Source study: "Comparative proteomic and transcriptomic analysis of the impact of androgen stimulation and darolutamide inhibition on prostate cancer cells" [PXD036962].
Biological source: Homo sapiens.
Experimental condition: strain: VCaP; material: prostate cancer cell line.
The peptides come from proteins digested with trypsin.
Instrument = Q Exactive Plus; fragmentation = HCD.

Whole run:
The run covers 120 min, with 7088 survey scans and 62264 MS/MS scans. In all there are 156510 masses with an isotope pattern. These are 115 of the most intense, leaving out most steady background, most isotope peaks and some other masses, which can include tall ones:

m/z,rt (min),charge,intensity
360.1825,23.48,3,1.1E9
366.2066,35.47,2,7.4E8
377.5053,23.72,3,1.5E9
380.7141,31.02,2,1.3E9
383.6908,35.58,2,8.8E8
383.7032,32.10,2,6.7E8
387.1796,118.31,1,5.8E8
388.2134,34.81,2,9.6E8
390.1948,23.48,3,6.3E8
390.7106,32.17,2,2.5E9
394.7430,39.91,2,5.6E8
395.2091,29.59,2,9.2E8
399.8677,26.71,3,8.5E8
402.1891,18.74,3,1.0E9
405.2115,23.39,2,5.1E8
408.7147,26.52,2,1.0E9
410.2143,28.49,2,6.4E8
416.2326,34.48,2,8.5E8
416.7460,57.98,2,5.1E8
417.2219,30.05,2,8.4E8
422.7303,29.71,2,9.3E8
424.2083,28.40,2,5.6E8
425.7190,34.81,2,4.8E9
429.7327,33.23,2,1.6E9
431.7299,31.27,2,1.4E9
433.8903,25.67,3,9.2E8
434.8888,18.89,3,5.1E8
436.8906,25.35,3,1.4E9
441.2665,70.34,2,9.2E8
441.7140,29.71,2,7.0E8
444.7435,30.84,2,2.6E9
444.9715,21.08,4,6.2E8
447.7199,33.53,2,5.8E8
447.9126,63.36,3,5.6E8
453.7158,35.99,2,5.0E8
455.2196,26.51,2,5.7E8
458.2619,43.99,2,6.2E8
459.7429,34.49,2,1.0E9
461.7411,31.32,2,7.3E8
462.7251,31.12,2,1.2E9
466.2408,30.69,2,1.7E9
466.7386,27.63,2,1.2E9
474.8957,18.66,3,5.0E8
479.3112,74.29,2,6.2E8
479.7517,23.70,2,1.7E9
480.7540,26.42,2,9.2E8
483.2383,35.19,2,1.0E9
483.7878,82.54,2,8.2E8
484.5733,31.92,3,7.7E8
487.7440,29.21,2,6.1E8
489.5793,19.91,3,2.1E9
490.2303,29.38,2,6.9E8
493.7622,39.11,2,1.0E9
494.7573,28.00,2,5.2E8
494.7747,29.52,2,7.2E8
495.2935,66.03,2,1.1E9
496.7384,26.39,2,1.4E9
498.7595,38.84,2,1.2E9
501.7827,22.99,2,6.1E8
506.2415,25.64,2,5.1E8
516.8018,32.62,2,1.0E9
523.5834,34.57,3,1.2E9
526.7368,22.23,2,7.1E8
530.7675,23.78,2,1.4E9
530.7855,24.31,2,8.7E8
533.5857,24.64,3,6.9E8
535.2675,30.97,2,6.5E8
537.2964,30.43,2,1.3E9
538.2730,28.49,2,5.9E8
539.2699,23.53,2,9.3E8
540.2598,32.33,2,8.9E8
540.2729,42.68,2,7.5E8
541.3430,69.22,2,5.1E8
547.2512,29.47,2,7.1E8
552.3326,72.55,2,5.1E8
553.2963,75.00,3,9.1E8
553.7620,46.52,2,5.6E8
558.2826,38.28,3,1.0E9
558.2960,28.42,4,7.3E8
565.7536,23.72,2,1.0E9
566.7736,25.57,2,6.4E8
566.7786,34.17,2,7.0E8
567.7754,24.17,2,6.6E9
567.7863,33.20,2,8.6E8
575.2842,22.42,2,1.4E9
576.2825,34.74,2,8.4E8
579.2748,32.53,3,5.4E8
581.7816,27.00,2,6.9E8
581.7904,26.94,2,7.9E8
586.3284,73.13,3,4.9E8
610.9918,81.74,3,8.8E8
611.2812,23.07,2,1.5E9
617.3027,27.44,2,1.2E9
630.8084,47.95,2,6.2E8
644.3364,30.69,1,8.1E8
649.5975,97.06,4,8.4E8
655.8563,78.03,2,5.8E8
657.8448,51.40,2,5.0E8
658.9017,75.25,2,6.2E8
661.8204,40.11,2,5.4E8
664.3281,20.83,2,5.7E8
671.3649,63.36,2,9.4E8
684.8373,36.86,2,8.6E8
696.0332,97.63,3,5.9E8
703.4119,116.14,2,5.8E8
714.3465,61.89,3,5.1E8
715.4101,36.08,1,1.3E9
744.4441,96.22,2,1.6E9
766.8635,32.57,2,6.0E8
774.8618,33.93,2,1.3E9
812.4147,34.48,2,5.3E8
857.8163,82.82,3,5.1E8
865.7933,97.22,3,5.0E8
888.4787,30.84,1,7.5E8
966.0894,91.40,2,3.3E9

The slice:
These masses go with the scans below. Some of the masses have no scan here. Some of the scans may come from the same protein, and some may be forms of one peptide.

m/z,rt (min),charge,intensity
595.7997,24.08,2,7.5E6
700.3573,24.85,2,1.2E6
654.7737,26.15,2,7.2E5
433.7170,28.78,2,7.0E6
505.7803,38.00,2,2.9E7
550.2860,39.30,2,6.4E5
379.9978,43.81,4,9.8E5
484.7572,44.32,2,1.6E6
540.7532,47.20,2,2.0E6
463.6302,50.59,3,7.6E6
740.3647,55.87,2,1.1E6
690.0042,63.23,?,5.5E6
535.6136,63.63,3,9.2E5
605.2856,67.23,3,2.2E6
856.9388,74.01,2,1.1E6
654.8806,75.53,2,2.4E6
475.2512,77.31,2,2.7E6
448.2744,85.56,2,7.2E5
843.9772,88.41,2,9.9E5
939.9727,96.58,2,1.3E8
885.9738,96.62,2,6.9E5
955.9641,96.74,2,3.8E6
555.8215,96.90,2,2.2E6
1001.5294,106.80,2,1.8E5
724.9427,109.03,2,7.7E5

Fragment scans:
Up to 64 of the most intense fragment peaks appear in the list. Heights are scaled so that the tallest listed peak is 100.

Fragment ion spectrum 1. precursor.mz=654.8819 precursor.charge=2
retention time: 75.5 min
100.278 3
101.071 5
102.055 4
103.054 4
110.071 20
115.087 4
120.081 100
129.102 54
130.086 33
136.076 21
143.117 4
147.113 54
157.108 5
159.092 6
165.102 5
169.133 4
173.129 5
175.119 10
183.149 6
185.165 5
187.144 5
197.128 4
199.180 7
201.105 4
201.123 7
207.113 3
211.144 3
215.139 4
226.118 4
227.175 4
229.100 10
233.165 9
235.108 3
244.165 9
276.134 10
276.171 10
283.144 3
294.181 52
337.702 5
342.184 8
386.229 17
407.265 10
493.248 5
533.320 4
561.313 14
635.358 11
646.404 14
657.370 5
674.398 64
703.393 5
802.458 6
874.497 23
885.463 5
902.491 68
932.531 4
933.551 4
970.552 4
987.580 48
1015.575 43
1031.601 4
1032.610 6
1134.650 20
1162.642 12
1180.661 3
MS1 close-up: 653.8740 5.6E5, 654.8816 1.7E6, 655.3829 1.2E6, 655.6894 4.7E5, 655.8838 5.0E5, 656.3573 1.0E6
Peaks accounted for: 147.11: y1 +K, 294.18: y2 +F, 407.27: y3 +L, 635.36: y5 +PM, 561.31: b4, 674.40: b5 +L, 337.70: b5²⁺, 386.23: b6²⁺ +P, 902.49: b7 +M, 1015.58: b8 +L, 1162.64: b9 +F, 129.10: y1-H2O, 130.09: y1-NH3, 276.17: y2-H2O, 657.37: b5-NH3, 885.46: b7-NH3, 533.32: a4, 646.40: a5, 874.50: a7, 987.58: a8, 1134.65: a9, 183.15: int LP-CO, 201.11: int PM-CO, 211.14: int LP, 229.10: int PM, 342.18: int LPM, 101.07: imm. Q, 120.08: imm. F, 136.08: imm. Y
Potential peptides:
#1 RQLYLPMLFK - 0.99

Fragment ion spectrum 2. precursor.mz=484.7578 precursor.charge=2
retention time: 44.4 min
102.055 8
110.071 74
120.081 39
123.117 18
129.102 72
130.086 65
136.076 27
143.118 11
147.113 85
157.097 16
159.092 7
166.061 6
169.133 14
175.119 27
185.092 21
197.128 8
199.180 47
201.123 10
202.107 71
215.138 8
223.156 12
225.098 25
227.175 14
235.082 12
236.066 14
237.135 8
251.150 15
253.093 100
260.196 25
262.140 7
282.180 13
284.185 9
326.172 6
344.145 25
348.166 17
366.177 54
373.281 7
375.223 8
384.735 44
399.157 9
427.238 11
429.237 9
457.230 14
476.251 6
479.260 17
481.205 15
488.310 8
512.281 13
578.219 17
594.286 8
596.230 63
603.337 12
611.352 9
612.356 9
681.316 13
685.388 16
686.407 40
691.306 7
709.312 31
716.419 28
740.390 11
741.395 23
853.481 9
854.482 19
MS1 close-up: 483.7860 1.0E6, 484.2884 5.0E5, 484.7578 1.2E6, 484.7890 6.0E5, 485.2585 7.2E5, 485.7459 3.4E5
Peaks accounted for: 147.11: y1 +K, 260.20: y2 +I, 373.28: y3 +I, 488.31: y4 +D, 603.34: y5 +N(+0.98), 716.42: y6 +I, 853.48: y7 +H, 427.24: y7²⁺, 253.09: b2 +DH, 366.18: b3 +I, 481.21: b4 +N(+0.98), 596.23: b5 +D, 709.31: b6 +I, 129.10: y1-H2O, 130.09: y1-NH3, 235.08: b2-H2O, 348.17: b3-H2O, 578.22: b5-H2O, 691.31: b6-H2O, 225.10: a2, 681.32: a6, 199.18: int II-CO, 223.16: int HI-CO, 227.18: int II, 251.15: int HI, 344.15: int IN(+0.98)D, 457.23: int IN(+0.98)DI, 110.07: imm. H
Potential peptides:
#1 DHIN(+0.98)DIIK - 0.99

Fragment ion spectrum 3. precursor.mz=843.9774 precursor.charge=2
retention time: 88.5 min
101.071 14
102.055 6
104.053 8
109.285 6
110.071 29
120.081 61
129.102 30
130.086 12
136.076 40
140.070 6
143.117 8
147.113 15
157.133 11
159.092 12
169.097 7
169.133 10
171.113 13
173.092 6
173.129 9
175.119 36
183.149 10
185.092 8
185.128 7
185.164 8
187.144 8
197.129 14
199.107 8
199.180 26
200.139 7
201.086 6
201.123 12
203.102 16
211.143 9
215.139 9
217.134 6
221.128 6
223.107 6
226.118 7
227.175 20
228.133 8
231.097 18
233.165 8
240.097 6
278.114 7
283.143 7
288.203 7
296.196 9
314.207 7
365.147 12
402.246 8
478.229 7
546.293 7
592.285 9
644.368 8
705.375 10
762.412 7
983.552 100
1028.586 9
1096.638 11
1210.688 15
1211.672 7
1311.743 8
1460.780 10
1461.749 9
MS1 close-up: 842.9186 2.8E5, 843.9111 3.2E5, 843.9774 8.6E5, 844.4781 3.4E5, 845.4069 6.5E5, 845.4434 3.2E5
Peaks accounted for: 175.12: y1 +R, 288.20: y2 +L, 402.25: y3 +N, 644.37: y5 +LE, 983.55: y8 +PLE, 1096.64: y9 +L, 1210.69: y10 +N, 1460.78: y12 +SY, 227.18: b2 +LL, 314.21: b3 +S, 296.20: b3-H2O, 199.18: a2, 365.15: int SYN, 478.23: int LSYN, 102.06: imm. E, 136.08: imm. Y
Potential peptides:
#1 LLSYNLPLELENLR - 0.99

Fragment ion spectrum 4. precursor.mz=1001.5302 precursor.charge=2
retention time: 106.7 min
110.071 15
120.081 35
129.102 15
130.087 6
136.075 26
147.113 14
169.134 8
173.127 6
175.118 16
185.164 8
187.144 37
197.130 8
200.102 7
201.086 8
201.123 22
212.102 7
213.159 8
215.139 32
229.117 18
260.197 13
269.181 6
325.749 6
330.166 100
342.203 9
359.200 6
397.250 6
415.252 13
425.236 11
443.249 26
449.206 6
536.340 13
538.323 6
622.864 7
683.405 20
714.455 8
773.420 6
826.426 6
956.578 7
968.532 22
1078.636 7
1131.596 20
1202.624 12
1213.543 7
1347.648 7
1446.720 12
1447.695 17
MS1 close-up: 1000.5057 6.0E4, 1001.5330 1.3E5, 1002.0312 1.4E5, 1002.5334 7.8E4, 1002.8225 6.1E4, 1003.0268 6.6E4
Peaks accounted for: 147.11: y1 +K, 260.20: y2 +L, 536.34: y4 +YI, 683.41: y5 +F, 968.53: y8 +GLD, 1131.60: y9 +Y, 1202.62: y10 +A, 1446.72: y12 +DE, 215.14: b2 +TL, 330.17: b3 +D, 443.25: b4 +L, 129.10: y1-H2O, 130.09: y1-NH3, 197.13: b2-H2O, 425.24: b4-H2O, 538.32: b5-H2O, 187.14: a2, 415.25: a4, 201.09: int EA, 201.12: int LD-CO, 229.12: int LD, 342.20: int LDL, 449.21: int YGLD, 120.08: imm. F, 136.08: imm. Y
Potential peptides:
#1 TLDLIDEAYGLDFYILK - 0.99

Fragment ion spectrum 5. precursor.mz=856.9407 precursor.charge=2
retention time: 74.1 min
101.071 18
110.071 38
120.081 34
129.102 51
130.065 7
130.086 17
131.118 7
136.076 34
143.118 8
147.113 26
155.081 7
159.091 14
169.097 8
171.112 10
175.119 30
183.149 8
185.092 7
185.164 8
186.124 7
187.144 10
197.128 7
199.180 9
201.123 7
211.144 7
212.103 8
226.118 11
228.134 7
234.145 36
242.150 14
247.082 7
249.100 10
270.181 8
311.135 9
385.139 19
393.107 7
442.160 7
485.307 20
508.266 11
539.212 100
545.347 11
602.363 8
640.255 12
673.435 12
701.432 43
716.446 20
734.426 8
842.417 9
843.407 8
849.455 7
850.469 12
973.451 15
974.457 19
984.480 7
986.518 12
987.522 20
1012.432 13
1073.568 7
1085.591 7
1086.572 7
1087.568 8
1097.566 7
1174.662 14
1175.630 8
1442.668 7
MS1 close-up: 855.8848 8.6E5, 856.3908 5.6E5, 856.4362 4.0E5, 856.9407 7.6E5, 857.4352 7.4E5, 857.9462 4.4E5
Peaks accounted for: 147.11: y1 +K, 234.15: y2 +S, 385.14: y3 +C(+47.98), 442.16: y4 +G, 539.21: y5 +P, 640.26: y6 +T, 1012.43: y10, 186.12: b2 +KG, 545.35: b5 +VLF, 602.36: b6 +G, 701.43: b7 +V, 1174.66: b12, 129.10: y1-H2O, 130.09: y1-NH3, 169.10: b2-NH3, 673.44: a7, 226.12: int PGA, 270.18: int GVL, 393.11: int PGC(+47.98)S, 120.08: imm. F
Potential peptides:
#1 KGVLFGVPGAFTPGC(+47.98)SK - 0.90

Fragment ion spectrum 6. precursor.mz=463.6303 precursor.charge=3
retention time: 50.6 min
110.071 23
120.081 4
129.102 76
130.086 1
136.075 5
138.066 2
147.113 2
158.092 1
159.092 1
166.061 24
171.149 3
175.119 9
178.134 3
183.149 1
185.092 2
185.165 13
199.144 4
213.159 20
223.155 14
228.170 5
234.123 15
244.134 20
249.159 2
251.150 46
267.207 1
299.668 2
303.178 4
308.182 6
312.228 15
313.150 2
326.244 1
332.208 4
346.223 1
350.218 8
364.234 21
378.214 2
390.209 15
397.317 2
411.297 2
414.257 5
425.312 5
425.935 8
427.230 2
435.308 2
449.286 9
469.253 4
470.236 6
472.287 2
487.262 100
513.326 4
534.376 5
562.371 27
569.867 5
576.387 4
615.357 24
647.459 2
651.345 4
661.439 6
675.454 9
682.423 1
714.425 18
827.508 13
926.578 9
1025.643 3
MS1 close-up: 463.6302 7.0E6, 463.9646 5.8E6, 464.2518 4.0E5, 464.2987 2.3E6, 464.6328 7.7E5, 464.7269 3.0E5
Peaks accounted for: 175.12: y1 +R, 303.18: y3 +GA, 390.21: y4 +S, 487.26: y5 +P, 244.13: y5²⁺, 615.36: y6 +K, 308.18: y6²⁺, 714.43: y7 +V, 827.51: y8 +L, 414.26: y8²⁺, 926.58: y9 +V, 1025.64: y10 +V, 513.33: y10²⁺, 569.87: y11²⁺ +L, 425.94: y12³⁺ +H, 251.15: b2 +IH, 364.23: b3 +L, 562.37: b5 +VV, 675.45: b6 +L, 158.09: y1-NH3, 469.25: y5-H2O, 470.24: y5-NH3, 299.67: y6-NH3²⁺, 346.22: b3-H2O, 223.16: a2, 534.38: a5, 647.46: a6, 171.15: int VV-CO, 185.09: int PS, 185.17: int LV-CO, 199.14: int VV, 213.16: int LV, 228.17: int VK, 312.23: int LVV, 313.15: int PSGA, 350.22: int HLV, 411.30: int VVLV, 425.31: int LVVL, 449.29: int HLVV, 110.07: imm. H
Potential peptides:
#1 IHLVVLVKPSGAR - 0.99

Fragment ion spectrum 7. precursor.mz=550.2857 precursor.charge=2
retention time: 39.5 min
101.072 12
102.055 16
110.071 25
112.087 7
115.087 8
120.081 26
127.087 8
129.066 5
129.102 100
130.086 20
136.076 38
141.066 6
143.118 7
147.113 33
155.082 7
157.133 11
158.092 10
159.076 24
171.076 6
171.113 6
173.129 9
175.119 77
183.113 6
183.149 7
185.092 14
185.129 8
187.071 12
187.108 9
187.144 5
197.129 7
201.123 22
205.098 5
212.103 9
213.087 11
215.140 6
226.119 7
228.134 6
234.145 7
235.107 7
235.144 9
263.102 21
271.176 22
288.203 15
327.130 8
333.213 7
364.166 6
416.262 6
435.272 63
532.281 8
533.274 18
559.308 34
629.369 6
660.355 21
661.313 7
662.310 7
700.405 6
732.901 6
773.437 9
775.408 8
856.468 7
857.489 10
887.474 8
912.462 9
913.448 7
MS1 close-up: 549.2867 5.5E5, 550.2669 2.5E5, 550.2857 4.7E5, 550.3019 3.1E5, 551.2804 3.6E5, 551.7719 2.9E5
Peaks accounted for: 147.11: y1 +K, 333.21: y3 +SV, 559.31: y5 +PE, 660.36: y6 +T, 773.44: y7 +L, 887.47: y8 +N, 213.09: b2 +DP, 327.13: b3 +N, 129.10: y1-H2O, 130.09: y1-NH3, 185.09: a2, 102.06: imm. E
Potential peptides:
#1 DPNLTPESVK - 0.99

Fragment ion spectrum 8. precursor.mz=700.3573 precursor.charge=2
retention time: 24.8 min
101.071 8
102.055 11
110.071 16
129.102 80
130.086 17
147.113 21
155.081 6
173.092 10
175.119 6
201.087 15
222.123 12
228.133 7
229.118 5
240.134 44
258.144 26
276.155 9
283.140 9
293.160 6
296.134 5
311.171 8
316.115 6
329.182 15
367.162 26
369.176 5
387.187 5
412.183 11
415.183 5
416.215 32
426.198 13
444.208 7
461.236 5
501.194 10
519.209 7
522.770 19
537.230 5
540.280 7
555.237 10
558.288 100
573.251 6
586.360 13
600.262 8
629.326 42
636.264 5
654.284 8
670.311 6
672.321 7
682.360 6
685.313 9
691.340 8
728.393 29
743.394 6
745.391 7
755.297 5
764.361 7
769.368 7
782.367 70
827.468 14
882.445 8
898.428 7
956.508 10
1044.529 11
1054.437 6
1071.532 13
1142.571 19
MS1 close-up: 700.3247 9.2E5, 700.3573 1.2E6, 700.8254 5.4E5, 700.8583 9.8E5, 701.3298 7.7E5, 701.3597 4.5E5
Peaks accounted for: 147.11: y1 +K, 276.16: y2 +E, 461.24: y4 +GQ, 558.29: y5 +P, 629.33: y6 +A, 728.39: y7 +V, 827.47: y8 +V, 956.51: y9 +E, 1071.53: y10 +D, 1142.57: y11 +A, 258.14: b2 +EK, 329.18: b3 +A, 444.21: b4 +D, 573.25: b5 +E, 672.32: b6 +V, 129.10: y1-H2O, 130.09: y1-NH3, 387.19: y3-NH3, 540.28: y5-H2O, 240.13: b2-H2O, 311.17: b3-H2O, 426.20: b4-H2O, 555.24: b5-H2O, 102.06: a1, 416.22: a4, 155.08: int PG, 229.12: int EV, 283.14: int PGQ, 316.12: int ADE, 412.18: int PGQE, 415.18: int ADEV, 101.07: imm. Q
Potential peptides:
#1 EKADEVVAPGQEK - 0.99

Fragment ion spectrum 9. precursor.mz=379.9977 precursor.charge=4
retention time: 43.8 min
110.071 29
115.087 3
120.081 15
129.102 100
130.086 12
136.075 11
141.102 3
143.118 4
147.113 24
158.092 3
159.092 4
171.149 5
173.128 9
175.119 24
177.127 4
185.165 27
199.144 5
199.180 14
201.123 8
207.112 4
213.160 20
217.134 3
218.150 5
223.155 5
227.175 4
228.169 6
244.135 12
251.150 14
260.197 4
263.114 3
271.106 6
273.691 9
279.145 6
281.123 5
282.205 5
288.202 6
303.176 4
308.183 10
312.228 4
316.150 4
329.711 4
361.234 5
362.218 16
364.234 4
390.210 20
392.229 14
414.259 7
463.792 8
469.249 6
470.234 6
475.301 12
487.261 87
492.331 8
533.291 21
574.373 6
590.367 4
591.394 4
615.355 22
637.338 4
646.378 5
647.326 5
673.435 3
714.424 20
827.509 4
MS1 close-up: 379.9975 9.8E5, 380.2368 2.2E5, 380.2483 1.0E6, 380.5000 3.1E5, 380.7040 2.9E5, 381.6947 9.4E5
Compared with scan 6, this peptide measures about 128.09 Da heavier. Recurring here: that scan's y4, y5, y5²⁺, y6, y6²⁺, y7, y8 and y8²⁺. Shifted by that mass: scan 6's b3 to 492.33 (b4 here).
Peaks accounted for: 175.12: y1 +R, 303.18: y3 +GA, 390.21: y4 +S, 487.26: y5 +P, 244.14: y5²⁺, 615.36: y6 +K, 308.18: y6²⁺, 714.42: y7 +V, 827.51: y8 +L, 414.26: y8²⁺, 463.79: y9²⁺ +V, 492.33: b4, 591.39: b5 +V, 158.09: y1-NH3, 469.25: y5-H2O, 470.23: y5-NH3, 361.23: b3-H2O, 362.22: b3-NH3, 475.30: b4-NH3, 574.37: b5-NH3, 673.44: b6-NH3, 171.15: int VV-CO, 185.17: int LV-CO, 199.14: int VV, 213.16: int LV, 223.16: int IH-CO, 228.17: int VK, 251.15: int IH, 312.23: int LVV, 364.23: int IHL, 110.07: imm. H
Potential peptides:
#1 KIHLVVLVKPSGAR - 0.99

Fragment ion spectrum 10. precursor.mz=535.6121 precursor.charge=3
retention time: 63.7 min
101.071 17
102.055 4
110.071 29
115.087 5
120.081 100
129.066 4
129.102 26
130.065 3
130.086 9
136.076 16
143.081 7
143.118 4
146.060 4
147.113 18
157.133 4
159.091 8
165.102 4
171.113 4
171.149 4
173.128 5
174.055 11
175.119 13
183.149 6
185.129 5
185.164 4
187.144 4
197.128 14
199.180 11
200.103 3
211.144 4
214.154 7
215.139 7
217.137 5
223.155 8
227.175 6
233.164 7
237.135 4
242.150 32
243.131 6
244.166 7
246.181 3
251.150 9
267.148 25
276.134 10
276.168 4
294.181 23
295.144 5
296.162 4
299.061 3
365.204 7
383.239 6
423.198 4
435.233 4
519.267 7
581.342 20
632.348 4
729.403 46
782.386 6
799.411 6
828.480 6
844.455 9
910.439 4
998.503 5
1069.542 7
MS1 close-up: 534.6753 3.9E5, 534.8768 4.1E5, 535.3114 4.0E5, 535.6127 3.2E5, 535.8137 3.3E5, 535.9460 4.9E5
Peaks accounted for: 147.11: y1 +K, 246.18: y2 +V, 383.24: y3 +H, 581.34: y5 +PT, 799.41: y6 +W(+31.99), 998.50: y8 +AQ, 1069.54: y9 +A, 295.14: b2 +FF, 423.20: b3 +Q, 129.10: y1-H2O, 130.09: y1-NH3, 782.39: y6-NH3, 910.44: y7-NH3, 267.15: a2, 435.23: int PTHV, 101.07: imm. Q, 110.07: imm. H, 120.08: imm. F, 159.09: imm. W
Potential peptides:
#1 FFQLAAQW(+31.99)PTHVK - 0.90

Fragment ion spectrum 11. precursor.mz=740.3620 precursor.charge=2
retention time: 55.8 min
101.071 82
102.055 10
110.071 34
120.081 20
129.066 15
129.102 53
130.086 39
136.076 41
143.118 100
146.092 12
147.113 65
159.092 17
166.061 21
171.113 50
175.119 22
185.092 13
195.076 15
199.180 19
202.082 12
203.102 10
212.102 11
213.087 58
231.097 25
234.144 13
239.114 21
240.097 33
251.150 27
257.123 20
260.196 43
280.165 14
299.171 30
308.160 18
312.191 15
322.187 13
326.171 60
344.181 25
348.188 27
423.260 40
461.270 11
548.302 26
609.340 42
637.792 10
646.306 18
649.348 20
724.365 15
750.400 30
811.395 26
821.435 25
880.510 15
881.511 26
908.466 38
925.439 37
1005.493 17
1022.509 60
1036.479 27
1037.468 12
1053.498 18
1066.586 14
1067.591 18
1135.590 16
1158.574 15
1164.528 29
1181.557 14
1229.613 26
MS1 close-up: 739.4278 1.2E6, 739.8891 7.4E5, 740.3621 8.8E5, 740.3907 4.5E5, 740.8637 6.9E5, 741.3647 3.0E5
Peaks accounted for: 147.11: y1 +K, 260.20: y2 +L, 423.26: y3 +Y, 609.34: y4 +W, 724.37: y5 +D, 811.40: y6 +S, 925.44: y7 +N, 1053.50: y8 +Q, 1181.56: y9 +Q, 171.11: b2 +GL, 299.17: b3 +Q, 129.10: y1-H2O, 130.09: y1-NH3, 1036.48: y8-NH3, 1164.53: y9-NH3, 646.31: y10-H2O²⁺, 143.12: a2, 101.07: imm. Q, 136.08: imm. Y, 159.09: imm. W
Potential peptides:
#1 GLQQQNSDWYLK - 0.99

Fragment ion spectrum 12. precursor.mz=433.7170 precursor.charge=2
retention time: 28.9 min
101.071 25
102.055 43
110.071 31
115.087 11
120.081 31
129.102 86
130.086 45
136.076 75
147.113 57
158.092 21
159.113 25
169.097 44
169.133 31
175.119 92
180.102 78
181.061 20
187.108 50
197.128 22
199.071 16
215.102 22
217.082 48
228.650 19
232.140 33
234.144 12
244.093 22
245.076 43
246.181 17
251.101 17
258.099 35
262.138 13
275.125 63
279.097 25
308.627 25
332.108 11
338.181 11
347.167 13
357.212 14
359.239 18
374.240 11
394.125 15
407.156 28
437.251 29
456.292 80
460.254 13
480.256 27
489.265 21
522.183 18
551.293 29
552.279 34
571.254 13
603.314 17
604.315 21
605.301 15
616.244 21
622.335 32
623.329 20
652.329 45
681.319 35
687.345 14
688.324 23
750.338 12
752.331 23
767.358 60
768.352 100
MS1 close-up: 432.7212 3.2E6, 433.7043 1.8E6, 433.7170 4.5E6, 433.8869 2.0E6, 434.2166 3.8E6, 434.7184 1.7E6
Peaks accounted for: 147.11: y1 +K, 246.18: y2 +V, 374.24: y3 +Q, 489.27: y4 +D, 652.33: y5 +Y, 767.36: y6 +D, 215.10: b2 +VD, 129.10: y1-H2O, 130.09: y1-NH3, 357.21: y3-NH3, 750.34: y6-NH3, 187.11: a2, 394.13: int DYD, 407.16: int YDQ, 522.18: int DYDQ, 101.07: imm. Q, 136.08: imm. Y
Potential peptides:
#1 VDYDQVK - 0.99

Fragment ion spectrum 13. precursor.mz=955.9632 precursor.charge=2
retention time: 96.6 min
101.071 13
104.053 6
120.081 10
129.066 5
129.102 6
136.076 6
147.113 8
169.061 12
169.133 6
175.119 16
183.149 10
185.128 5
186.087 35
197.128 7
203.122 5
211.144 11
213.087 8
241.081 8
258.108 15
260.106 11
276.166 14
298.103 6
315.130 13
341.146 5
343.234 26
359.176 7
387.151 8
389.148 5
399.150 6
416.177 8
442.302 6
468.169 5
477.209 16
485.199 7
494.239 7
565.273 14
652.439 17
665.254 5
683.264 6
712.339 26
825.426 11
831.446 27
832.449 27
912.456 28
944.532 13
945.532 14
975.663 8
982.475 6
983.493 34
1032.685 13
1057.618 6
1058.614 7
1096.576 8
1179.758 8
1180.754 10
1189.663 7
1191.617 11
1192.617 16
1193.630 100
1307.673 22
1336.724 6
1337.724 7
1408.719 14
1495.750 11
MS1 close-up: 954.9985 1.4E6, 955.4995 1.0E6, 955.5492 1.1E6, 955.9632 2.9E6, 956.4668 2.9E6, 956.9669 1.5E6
Peaks accounted for: 175.12: y1 +R, 276.17: y2 +T, 494.24: y3 +W(+31.99), 565.27: y4 +A, 712.34: y5 +F, 825.43: y6 +I, 912.46: y7 +S, 983.49: y8 +A, 1096.58: y9 +I, 1193.63: y10 +P, 1307.67: y11 +N, 1408.72: y12 +T, 1495.75: y13 +S, 186.09: b2 +GQ, 315.13: b3 +E, 416.18: b4 +T, 477.21: y3-NH3, 169.06: b2-NH3, 298.10: b3-NH3, 399.15: b4-NH3, 485.20: b5-H2O, 183.15: int PI-CO, 185.13: int IA, 211.14: int PI, 258.11: int QE, 101.07: imm. Q, 120.08: imm. F
Potential peptides:
#1 GQETSTNPIASIFAW(+31.99)TR - 0.90

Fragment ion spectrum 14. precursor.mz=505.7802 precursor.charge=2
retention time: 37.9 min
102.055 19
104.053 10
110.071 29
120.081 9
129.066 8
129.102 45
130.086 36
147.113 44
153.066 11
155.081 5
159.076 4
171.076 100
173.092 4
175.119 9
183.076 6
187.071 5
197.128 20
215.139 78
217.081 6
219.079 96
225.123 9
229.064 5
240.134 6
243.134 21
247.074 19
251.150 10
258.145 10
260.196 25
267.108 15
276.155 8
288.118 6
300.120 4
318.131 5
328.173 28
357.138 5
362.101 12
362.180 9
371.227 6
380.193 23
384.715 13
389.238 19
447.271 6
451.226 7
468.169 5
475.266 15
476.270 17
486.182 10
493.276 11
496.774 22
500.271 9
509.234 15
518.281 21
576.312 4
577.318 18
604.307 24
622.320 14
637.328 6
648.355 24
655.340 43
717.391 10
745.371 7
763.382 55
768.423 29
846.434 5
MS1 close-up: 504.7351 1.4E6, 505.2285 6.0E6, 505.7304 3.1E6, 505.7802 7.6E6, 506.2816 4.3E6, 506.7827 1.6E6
Peaks accounted for: 147.11: y1 +K, 276.16: y2 +E, 389.24: y3 +L, 518.28: y4 +E, 655.34: y5 +H, 328.17: y5²⁺, 768.42: y6 +I, 384.72: y6²⁺, 243.13: b2 +EI, 493.28: b4 +IH, 622.32: b5 +E, 129.10: y1-H2O, 130.09: y1-NH3, 258.15: y2-H2O, 371.23: y3-H2O, 500.27: y4-H2O, 637.33: y5-H2O, 225.12: b2-H2O, 475.27: b4-H2O, 604.31: b5-H2O, 717.39: b6-H2O, 846.43: b7-H2O, 102.06: a1, 215.14: a2, 496.77: precursor-H2O²⁺, 251.15: int IH, 267.11: int HE, 362.18: int IHE-H2O, 380.19: int IHE, 509.23: int HELE, 110.07: imm. H
Potential peptides:
#1 EIIHELEK - 0.99
Probable co-eluting peptide: DMDATSELK [z=2] - 247.07: b2, 260.20: y2, 362.10: b3, 476.27: y4, 577.32: y5, 648.36: y6, 763.38: y7

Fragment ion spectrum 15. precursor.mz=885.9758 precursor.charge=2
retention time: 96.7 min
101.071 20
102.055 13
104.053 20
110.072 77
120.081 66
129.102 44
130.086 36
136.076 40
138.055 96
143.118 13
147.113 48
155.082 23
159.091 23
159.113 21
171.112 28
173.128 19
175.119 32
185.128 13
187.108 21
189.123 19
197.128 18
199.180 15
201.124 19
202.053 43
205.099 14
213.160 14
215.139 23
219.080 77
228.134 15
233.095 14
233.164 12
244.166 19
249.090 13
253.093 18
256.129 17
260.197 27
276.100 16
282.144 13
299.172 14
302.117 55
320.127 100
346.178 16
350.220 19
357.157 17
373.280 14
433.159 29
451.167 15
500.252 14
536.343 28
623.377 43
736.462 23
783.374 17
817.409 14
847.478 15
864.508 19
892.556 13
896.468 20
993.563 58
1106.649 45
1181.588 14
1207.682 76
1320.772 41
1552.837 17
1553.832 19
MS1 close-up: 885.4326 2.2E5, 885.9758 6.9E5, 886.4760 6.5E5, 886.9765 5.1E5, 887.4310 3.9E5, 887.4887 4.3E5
Peaks accounted for: 147.11: y1 +K, 260.20: y2 +L, 373.28: y3 +L, 536.34: y4 +Y, 623.38: y5 +S, 736.46: y6 +L, 864.51: y7 +Q, 993.56: y8 +E, 1106.65: y9 +I, 1207.68: y10 +T, 1320.77: y11 +L, 219.08: b2 +AM(+15.99), 320.13: b3 +T, 451.17: b4 +M, 129.10: y1-H2O, 130.09: y1-NH3, 847.48: y7-NH3, 155.08: b2-CH4SO, 256.13: b3-CH4SO, 302.12: b3-H2O, 433.16: b4-H2O, 500.25: b5-CH4SO, 173.13: int LS-CO, 197.13: int LT-H2O, 201.12: int LS, 205.10: int TM-CO, 215.14: int LT, 233.10: int TM, 249.09: int M(+15.99)T, 346.18: int TML, 101.07: imm. Q, 102.06: imm. E, 104.05: imm. M, 136.08: imm. Y
Potential peptides:
#1 AM(+15.99)TMLTIEQLSYLLK - 0.99

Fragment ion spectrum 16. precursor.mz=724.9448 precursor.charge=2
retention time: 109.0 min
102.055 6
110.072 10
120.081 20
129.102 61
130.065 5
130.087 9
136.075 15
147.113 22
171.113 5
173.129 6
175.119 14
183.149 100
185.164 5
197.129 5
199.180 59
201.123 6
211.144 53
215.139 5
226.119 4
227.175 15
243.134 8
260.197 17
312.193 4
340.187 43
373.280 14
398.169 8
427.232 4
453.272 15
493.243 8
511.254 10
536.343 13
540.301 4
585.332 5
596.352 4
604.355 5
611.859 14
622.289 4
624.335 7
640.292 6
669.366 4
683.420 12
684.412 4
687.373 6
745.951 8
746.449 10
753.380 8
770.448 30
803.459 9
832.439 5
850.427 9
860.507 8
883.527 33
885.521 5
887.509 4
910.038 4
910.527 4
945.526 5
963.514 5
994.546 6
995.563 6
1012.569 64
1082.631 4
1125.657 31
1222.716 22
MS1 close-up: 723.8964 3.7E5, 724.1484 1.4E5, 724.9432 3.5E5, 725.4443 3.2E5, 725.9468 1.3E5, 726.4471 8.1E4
Peaks accounted for: 147.11: y1 +K, 260.20: y2 +L, 373.28: y3 +L, 536.34: y4 +Y, 683.42: y5 +F, 770.45: y6 +S, 883.53: y7 +L, 1012.57: y8 +E, 1125.66: y9 +L, 1222.72: y10 +P, 611.86: y10²⁺, 227.18: b2 +LL, 129.10: y1-H2O, 130.09: y1-NH3, 199.18: a2, 173.13: int LS-CO, 183.15: int LP-CO, 201.12: int LS, 211.14: int LP, 215.14: int LE-CO, 243.13: int LE, 340.19: int PLE, 398.17: int SFY, 453.27: int LPLE, 511.25: int LSFY, 540.30: int PLELS, 687.37: int PLELSF, 102.06: imm. E, 120.08: imm. F, 136.08: imm. Y
Potential peptides:
#1 LLPLELSFYLLK - 0.99

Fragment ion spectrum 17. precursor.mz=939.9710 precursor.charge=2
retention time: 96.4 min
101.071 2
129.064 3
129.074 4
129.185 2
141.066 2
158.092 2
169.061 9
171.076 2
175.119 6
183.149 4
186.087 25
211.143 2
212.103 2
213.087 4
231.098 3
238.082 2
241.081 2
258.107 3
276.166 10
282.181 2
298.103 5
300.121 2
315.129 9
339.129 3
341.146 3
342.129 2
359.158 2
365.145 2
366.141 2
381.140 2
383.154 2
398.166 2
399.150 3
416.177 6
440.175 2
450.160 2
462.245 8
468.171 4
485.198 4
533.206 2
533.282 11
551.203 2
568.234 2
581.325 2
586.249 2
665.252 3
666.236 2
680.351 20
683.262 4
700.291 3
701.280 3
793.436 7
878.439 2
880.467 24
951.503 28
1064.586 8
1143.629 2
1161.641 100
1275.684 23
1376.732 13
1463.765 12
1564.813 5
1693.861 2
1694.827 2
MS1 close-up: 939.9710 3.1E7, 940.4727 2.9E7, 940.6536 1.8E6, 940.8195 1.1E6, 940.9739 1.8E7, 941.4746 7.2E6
Against scan 13, this peptide measures about 31.98 Da lighter. Shared peaks include scan 13's b2, b3, b4, y1 and y2. Moved by the same mass: that scan's y3 to 462.25, y4 to 533.28, y5 to 680.35, y6 to 793.44, y7 to 880.47.
Peaks accounted for: 175.12: y1 +R, 276.17: y2 +T, 462.25: y3 +W, 533.28: y4 +A, 680.35: y5 +F, 793.44: y6 +I, 880.47: y7 +S, 951.50: y8 +A, 1064.59: y9 +I, 1161.64: y10 +P, 581.33: y10²⁺, 1275.68: y11 +N, 1376.73: y12 +T, 1463.77: y13 +S, 1564.81: y14 +T, 1693.86: y15 +E, 186.09: b2 +GQ, 315.13: b3 +E, 416.18: b4 +T, 1143.63: y10-H2O, 169.06: b2-NH3, 298.10: b3-NH3, 398.17: b4-H2O, 399.15: b4-NH3, 485.20: b5-H2O, 586.25: b6-H2O, 700.29: b7-H2O, 701.28: b7-NH3, 158.09: a2, 183.15: int PI-CO, 211.14: int PI, 212.10: int NP, 213.09: int ET-H2O, 231.10: int ET, 258.11: int QE, 282.18: int PIA, 341.15: int QET-H2O, 359.16: int QET, 101.07: imm. Q
Potential peptides:
#1 GQETSTNPIASIFAWTR - 0.99

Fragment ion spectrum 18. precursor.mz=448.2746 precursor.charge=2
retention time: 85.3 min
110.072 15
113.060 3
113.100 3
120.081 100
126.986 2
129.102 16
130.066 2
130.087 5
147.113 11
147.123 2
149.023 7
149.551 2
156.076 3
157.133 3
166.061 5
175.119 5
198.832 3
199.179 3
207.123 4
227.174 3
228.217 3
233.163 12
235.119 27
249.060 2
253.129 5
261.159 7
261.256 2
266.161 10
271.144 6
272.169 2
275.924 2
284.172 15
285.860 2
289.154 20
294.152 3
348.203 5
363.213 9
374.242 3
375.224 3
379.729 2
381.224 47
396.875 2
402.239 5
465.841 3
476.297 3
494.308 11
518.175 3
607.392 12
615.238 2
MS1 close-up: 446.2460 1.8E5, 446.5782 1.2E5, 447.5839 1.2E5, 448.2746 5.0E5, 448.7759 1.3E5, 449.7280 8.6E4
Peaks accounted for: 147.11: y1 +K, 284.17: y2 +H, 381.22: y3 +P, 494.31: y4 +L, 607.39: y5 +L, 289.15: b2 +(+27.99)-LF, 402.24: b3 +L, 375.22: b6²⁺ +LPH, 129.10: y1-H2O, 130.09: y1-NH3, 266.16: y2-H2O, 363.21: y3-H2O, 476.30: y4-H2O, 271.14: b2-H2O, 261.16: a2, 374.24: a3, 199.18: int LL-CO, 207.12: int PH-CO, 227.17: int LL, 235.12: int PH, 348.20: int LPH, 110.07: imm. H, 120.08: imm. F
Potential peptides:
#1 (+27.99)-LFLLPHK - 0.85
#2 another sequence or form - 0.15

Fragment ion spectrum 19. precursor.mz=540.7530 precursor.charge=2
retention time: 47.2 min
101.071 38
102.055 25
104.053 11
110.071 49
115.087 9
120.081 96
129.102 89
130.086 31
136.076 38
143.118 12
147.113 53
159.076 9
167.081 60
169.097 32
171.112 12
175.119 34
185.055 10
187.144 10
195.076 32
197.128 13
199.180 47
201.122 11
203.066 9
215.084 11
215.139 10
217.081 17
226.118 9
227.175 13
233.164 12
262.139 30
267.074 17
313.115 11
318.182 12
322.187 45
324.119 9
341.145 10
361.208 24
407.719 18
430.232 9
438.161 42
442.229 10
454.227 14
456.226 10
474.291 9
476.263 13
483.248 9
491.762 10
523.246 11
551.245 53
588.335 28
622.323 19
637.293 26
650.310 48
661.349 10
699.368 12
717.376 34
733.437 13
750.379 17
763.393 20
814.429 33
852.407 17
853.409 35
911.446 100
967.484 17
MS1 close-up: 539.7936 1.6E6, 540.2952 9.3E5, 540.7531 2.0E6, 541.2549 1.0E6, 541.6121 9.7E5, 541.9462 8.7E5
Peaks accounted for: 147.11: y1 +K, 637.29: y6, 750.38: y7 +I, 217.08: b2 +ES, 129.10: y1-H2O, 130.09: y1-NH3, 313.12: b3-H2O, 102.06: a1, 101.07: imm. Q, 104.05: imm. M
Potential peptides:
#1 ESNIQTM(+15.99)GGK - 0.90

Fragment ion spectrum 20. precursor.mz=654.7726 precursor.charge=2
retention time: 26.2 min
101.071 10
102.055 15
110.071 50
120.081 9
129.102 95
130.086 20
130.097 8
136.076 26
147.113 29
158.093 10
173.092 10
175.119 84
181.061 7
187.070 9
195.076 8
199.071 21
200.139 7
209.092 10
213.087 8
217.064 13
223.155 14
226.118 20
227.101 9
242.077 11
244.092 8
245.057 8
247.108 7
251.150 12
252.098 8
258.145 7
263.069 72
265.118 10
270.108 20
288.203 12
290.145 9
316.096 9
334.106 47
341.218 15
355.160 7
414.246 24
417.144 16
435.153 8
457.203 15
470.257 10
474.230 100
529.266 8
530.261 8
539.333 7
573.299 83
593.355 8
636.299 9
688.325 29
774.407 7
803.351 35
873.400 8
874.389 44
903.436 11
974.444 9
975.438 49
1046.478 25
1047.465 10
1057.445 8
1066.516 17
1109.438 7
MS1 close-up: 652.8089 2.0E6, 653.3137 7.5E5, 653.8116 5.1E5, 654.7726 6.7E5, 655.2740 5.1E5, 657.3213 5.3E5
Peaks accounted for: 175.12: y1 +R, 290.15: y2 +D, 474.23: y4 +PS, 573.30: y5 +V, 688.33: y6 +D, 803.35: y7 +N(+0.98), 874.39: y8 +A, 975.44: y9 +T, 1046.48: y10 +A, 263.07: b2 +M(+15.99)D, 334.11: b3 +A, 435.15: b4 +T, 158.09: y1-NH3, 457.20: y4-NH3, 199.07: b2-CH4SO, 245.06: b2-H2O, 270.11: b3-CH4SO, 316.10: b3-H2O, 417.14: b4-H2O, 173.09: int AT, 187.07: int DA
Potential peptides:
#1 M(+15.99)DATAN(+0.98)DVPSDR - 0.99

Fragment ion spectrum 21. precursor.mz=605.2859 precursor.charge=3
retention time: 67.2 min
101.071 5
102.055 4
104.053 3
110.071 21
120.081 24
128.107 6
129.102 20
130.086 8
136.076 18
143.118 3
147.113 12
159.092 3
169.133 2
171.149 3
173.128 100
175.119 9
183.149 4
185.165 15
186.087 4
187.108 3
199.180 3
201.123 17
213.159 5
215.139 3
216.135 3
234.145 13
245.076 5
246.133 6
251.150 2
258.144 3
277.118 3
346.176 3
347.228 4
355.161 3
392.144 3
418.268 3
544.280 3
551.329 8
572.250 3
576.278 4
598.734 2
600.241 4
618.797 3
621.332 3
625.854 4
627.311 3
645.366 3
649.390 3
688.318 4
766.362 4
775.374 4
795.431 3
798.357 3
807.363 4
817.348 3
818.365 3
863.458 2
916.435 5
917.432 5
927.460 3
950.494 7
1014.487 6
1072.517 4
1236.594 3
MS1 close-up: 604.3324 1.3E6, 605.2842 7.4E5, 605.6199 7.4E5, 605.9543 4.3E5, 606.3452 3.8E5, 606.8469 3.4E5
Peaks accounted for: 147.11: y1 +K, 234.15: y2 +S, 347.23: y3 +L, 418.27: y4 +A, 927.46: y8, 1014.49: y9 +S, 576.28: y10²⁺ +H, 807.36: y14²⁺, 201.12: b2 +SI, 129.10: y1-H2O, 130.09: y1-NH3, 216.14: y2-H2O, 863.46: y8-CH4SO, 950.49: y9-CH4SO, 544.28: y10-CH4SO²⁺, 798.36: y14-H2O²⁺, 173.13: a2, 245.08: int ED, 392.14: int EDF, 101.07: imm. Q, 102.06: imm. E, 104.05: imm. M, 110.07: imm. H, 120.08: imm. F
Potential peptides:
#1 SIEDFAHSSFQM(+15.99)ALSK - 0.99

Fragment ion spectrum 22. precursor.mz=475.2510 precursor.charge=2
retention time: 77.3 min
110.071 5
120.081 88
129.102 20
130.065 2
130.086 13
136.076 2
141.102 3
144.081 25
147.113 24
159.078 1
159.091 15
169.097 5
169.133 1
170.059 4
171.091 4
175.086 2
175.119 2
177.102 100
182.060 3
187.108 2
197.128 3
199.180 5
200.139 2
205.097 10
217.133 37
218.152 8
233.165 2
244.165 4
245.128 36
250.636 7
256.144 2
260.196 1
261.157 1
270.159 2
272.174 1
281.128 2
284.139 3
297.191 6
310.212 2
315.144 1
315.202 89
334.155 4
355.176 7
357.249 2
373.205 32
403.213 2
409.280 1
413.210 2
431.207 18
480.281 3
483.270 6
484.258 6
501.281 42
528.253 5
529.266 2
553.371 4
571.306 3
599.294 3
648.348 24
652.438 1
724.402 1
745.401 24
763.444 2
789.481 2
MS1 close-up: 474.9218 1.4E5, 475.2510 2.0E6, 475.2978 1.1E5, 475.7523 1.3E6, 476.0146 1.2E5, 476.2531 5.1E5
Peaks accounted for: 147.11: y1 +K, 218.15: y2 +A, 315.20: y3 +P, 501.28: y4 +W, 648.35: y5 +F, 745.40: y6 +P, 373.21: y6²⁺, 205.10: b2 +GF, 129.10: y1-H2O, 130.09: y1-NH3, 200.14: y2-H2O, 297.19: y3-H2O, 483.27: y4-H2O, 484.26: y4-NH3, 284.14: b3-H2O, 431.21: b4-H2O, 177.10: a2, 141.10: int PA-CO, 169.10: int PA, 217.13: int FP-CO, 245.13: int FP, 334.16: int FW, 355.18: int WPA, 599.29: int PFWPA, 120.08: imm. F, 159.09: imm. W
Potential peptides:
#1 GFPFWPAK - 0.99

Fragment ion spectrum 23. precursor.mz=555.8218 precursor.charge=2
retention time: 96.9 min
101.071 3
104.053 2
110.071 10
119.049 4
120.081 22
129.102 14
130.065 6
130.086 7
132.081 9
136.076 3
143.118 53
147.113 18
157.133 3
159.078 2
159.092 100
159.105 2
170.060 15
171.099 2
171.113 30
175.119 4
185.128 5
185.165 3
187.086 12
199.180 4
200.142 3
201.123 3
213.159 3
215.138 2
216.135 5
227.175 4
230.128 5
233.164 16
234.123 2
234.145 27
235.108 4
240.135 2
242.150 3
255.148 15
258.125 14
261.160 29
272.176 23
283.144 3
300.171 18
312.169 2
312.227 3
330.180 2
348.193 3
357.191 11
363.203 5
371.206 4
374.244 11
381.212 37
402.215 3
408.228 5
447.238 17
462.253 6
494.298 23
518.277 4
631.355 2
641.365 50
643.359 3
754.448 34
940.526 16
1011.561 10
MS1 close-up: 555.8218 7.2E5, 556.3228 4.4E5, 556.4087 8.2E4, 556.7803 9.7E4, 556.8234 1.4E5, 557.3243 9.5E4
Peaks accounted for: 147.11: y1 +K, 234.15: y2 +S, 381.21: y3 +F, 494.30: y4 +L, 641.37: y5 +F, 754.45: y6 +L, 940.53: y7 +W, 1011.56: y8 +A, 171.11: b2 +VA, 357.19: b3 +W, 129.10: y1-H2O, 130.09: y1-NH3, 216.14: y2-H2O, 363.20: y3-H2O, 462.25: y7-NH3²⁺, 143.12: a2, 230.13: int AW-CO, 233.16: int LF-CO, 235.11: int FS, 258.13: int AW, 261.16: int LF, 272.18: int WL-CO, 300.17: int WL, 330.18: int LFS-H2O, 348.19: int LFS, 371.21: int AWL, 374.24: int LFL, 408.23: int FLF, 447.24: int WLF, 518.28: int AWLF, 120.08: imm. F, 159.09: imm. W
Potential peptides:
#1 VAWLFLFSK - 0.99

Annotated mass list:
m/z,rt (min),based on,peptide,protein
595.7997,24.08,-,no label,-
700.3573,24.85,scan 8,EKADEVVAPGQEK,DHX37
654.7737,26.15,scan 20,M(+15.99)DATAN(+0.98)DVPSDR,PDIA4
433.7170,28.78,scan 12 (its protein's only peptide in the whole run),VDYDQVK,MAPKAPK3 (rests on one peptide)
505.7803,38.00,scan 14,EIIHELEK,BAIAP2L1
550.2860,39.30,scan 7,DPNLTPESVK,TTI2
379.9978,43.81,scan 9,KIHLVVLVKPSGAR,CXADR
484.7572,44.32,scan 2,DHIN(+0.98)DIIK,IQGAP1
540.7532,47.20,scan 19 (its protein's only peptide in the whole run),ESNIQTM(+15.99)GGK,FABP6 (rests on one peptide)
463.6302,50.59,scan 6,IHLVVLVKPSGAR,CXADR
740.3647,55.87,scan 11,GLQQQNSDWYLK,IQGAP1
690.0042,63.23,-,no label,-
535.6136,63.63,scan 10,FFQLAAQW(+31.99)PTHVK,PACS1
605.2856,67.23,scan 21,SIEDFAHSSFQM(+15.99)ALSK,IDH1
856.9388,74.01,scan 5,KGVLFGVPGAFTPGC(+47.98)SK,PRDX5
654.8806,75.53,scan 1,RQLYLPMLFK,XPO1
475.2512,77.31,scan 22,GFPFWPAK,ZMYND8
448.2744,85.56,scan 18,(+27.99)-LFLLPHK,SSRP1
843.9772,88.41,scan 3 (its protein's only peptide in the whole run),LLSYNLPLELENLR,CHKA (rests on one peptide)
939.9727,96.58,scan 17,GQETSTNPIASIFAWTR,IDH1
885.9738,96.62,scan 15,AM(+15.99)TMLTIEQLSYLLK,ZMYND8
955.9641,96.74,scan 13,GQETSTNPIASIFAW(+31.99)TR,IDH1
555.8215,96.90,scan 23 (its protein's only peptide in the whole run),VAWLFLFSK,ELOVL1 (rests on one peptide)
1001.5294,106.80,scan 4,TLDLIDEAYGLDFYILK,MRPL28
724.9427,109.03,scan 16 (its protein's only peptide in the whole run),LLPLELSFYLLK,FBXW2 (rests on one peptide)

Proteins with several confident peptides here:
- Scans 2 and 11: 2 peptides of Ras GTPase-activating-like protein IQGAP1 (IQGAP1, P46940). These scans cover residues 337-348 and 834-841 of its 1657 residues.
- Scans 6 and 9: 2 peptides of Coxsackievirus and adenovirus receptor (CXADR, P78310). These scans cover residues 132-145 of its 365 residues.
- Scans 13, 17 and 21: 2 peptides of Isocitrate dehydrogenase [NADP] cytoplasmic (IDH1, O75874). These scans cover residues 188-203 and 322-338 of its 414 residues.
- Scans 15 and 22: 2 peptides of MYND-type zinc finger-containing chromatin reader ZMYND8 (ZMYND8, Q9ULU4). These scans cover residues 145-159 and 287-294 of its 1186 residues.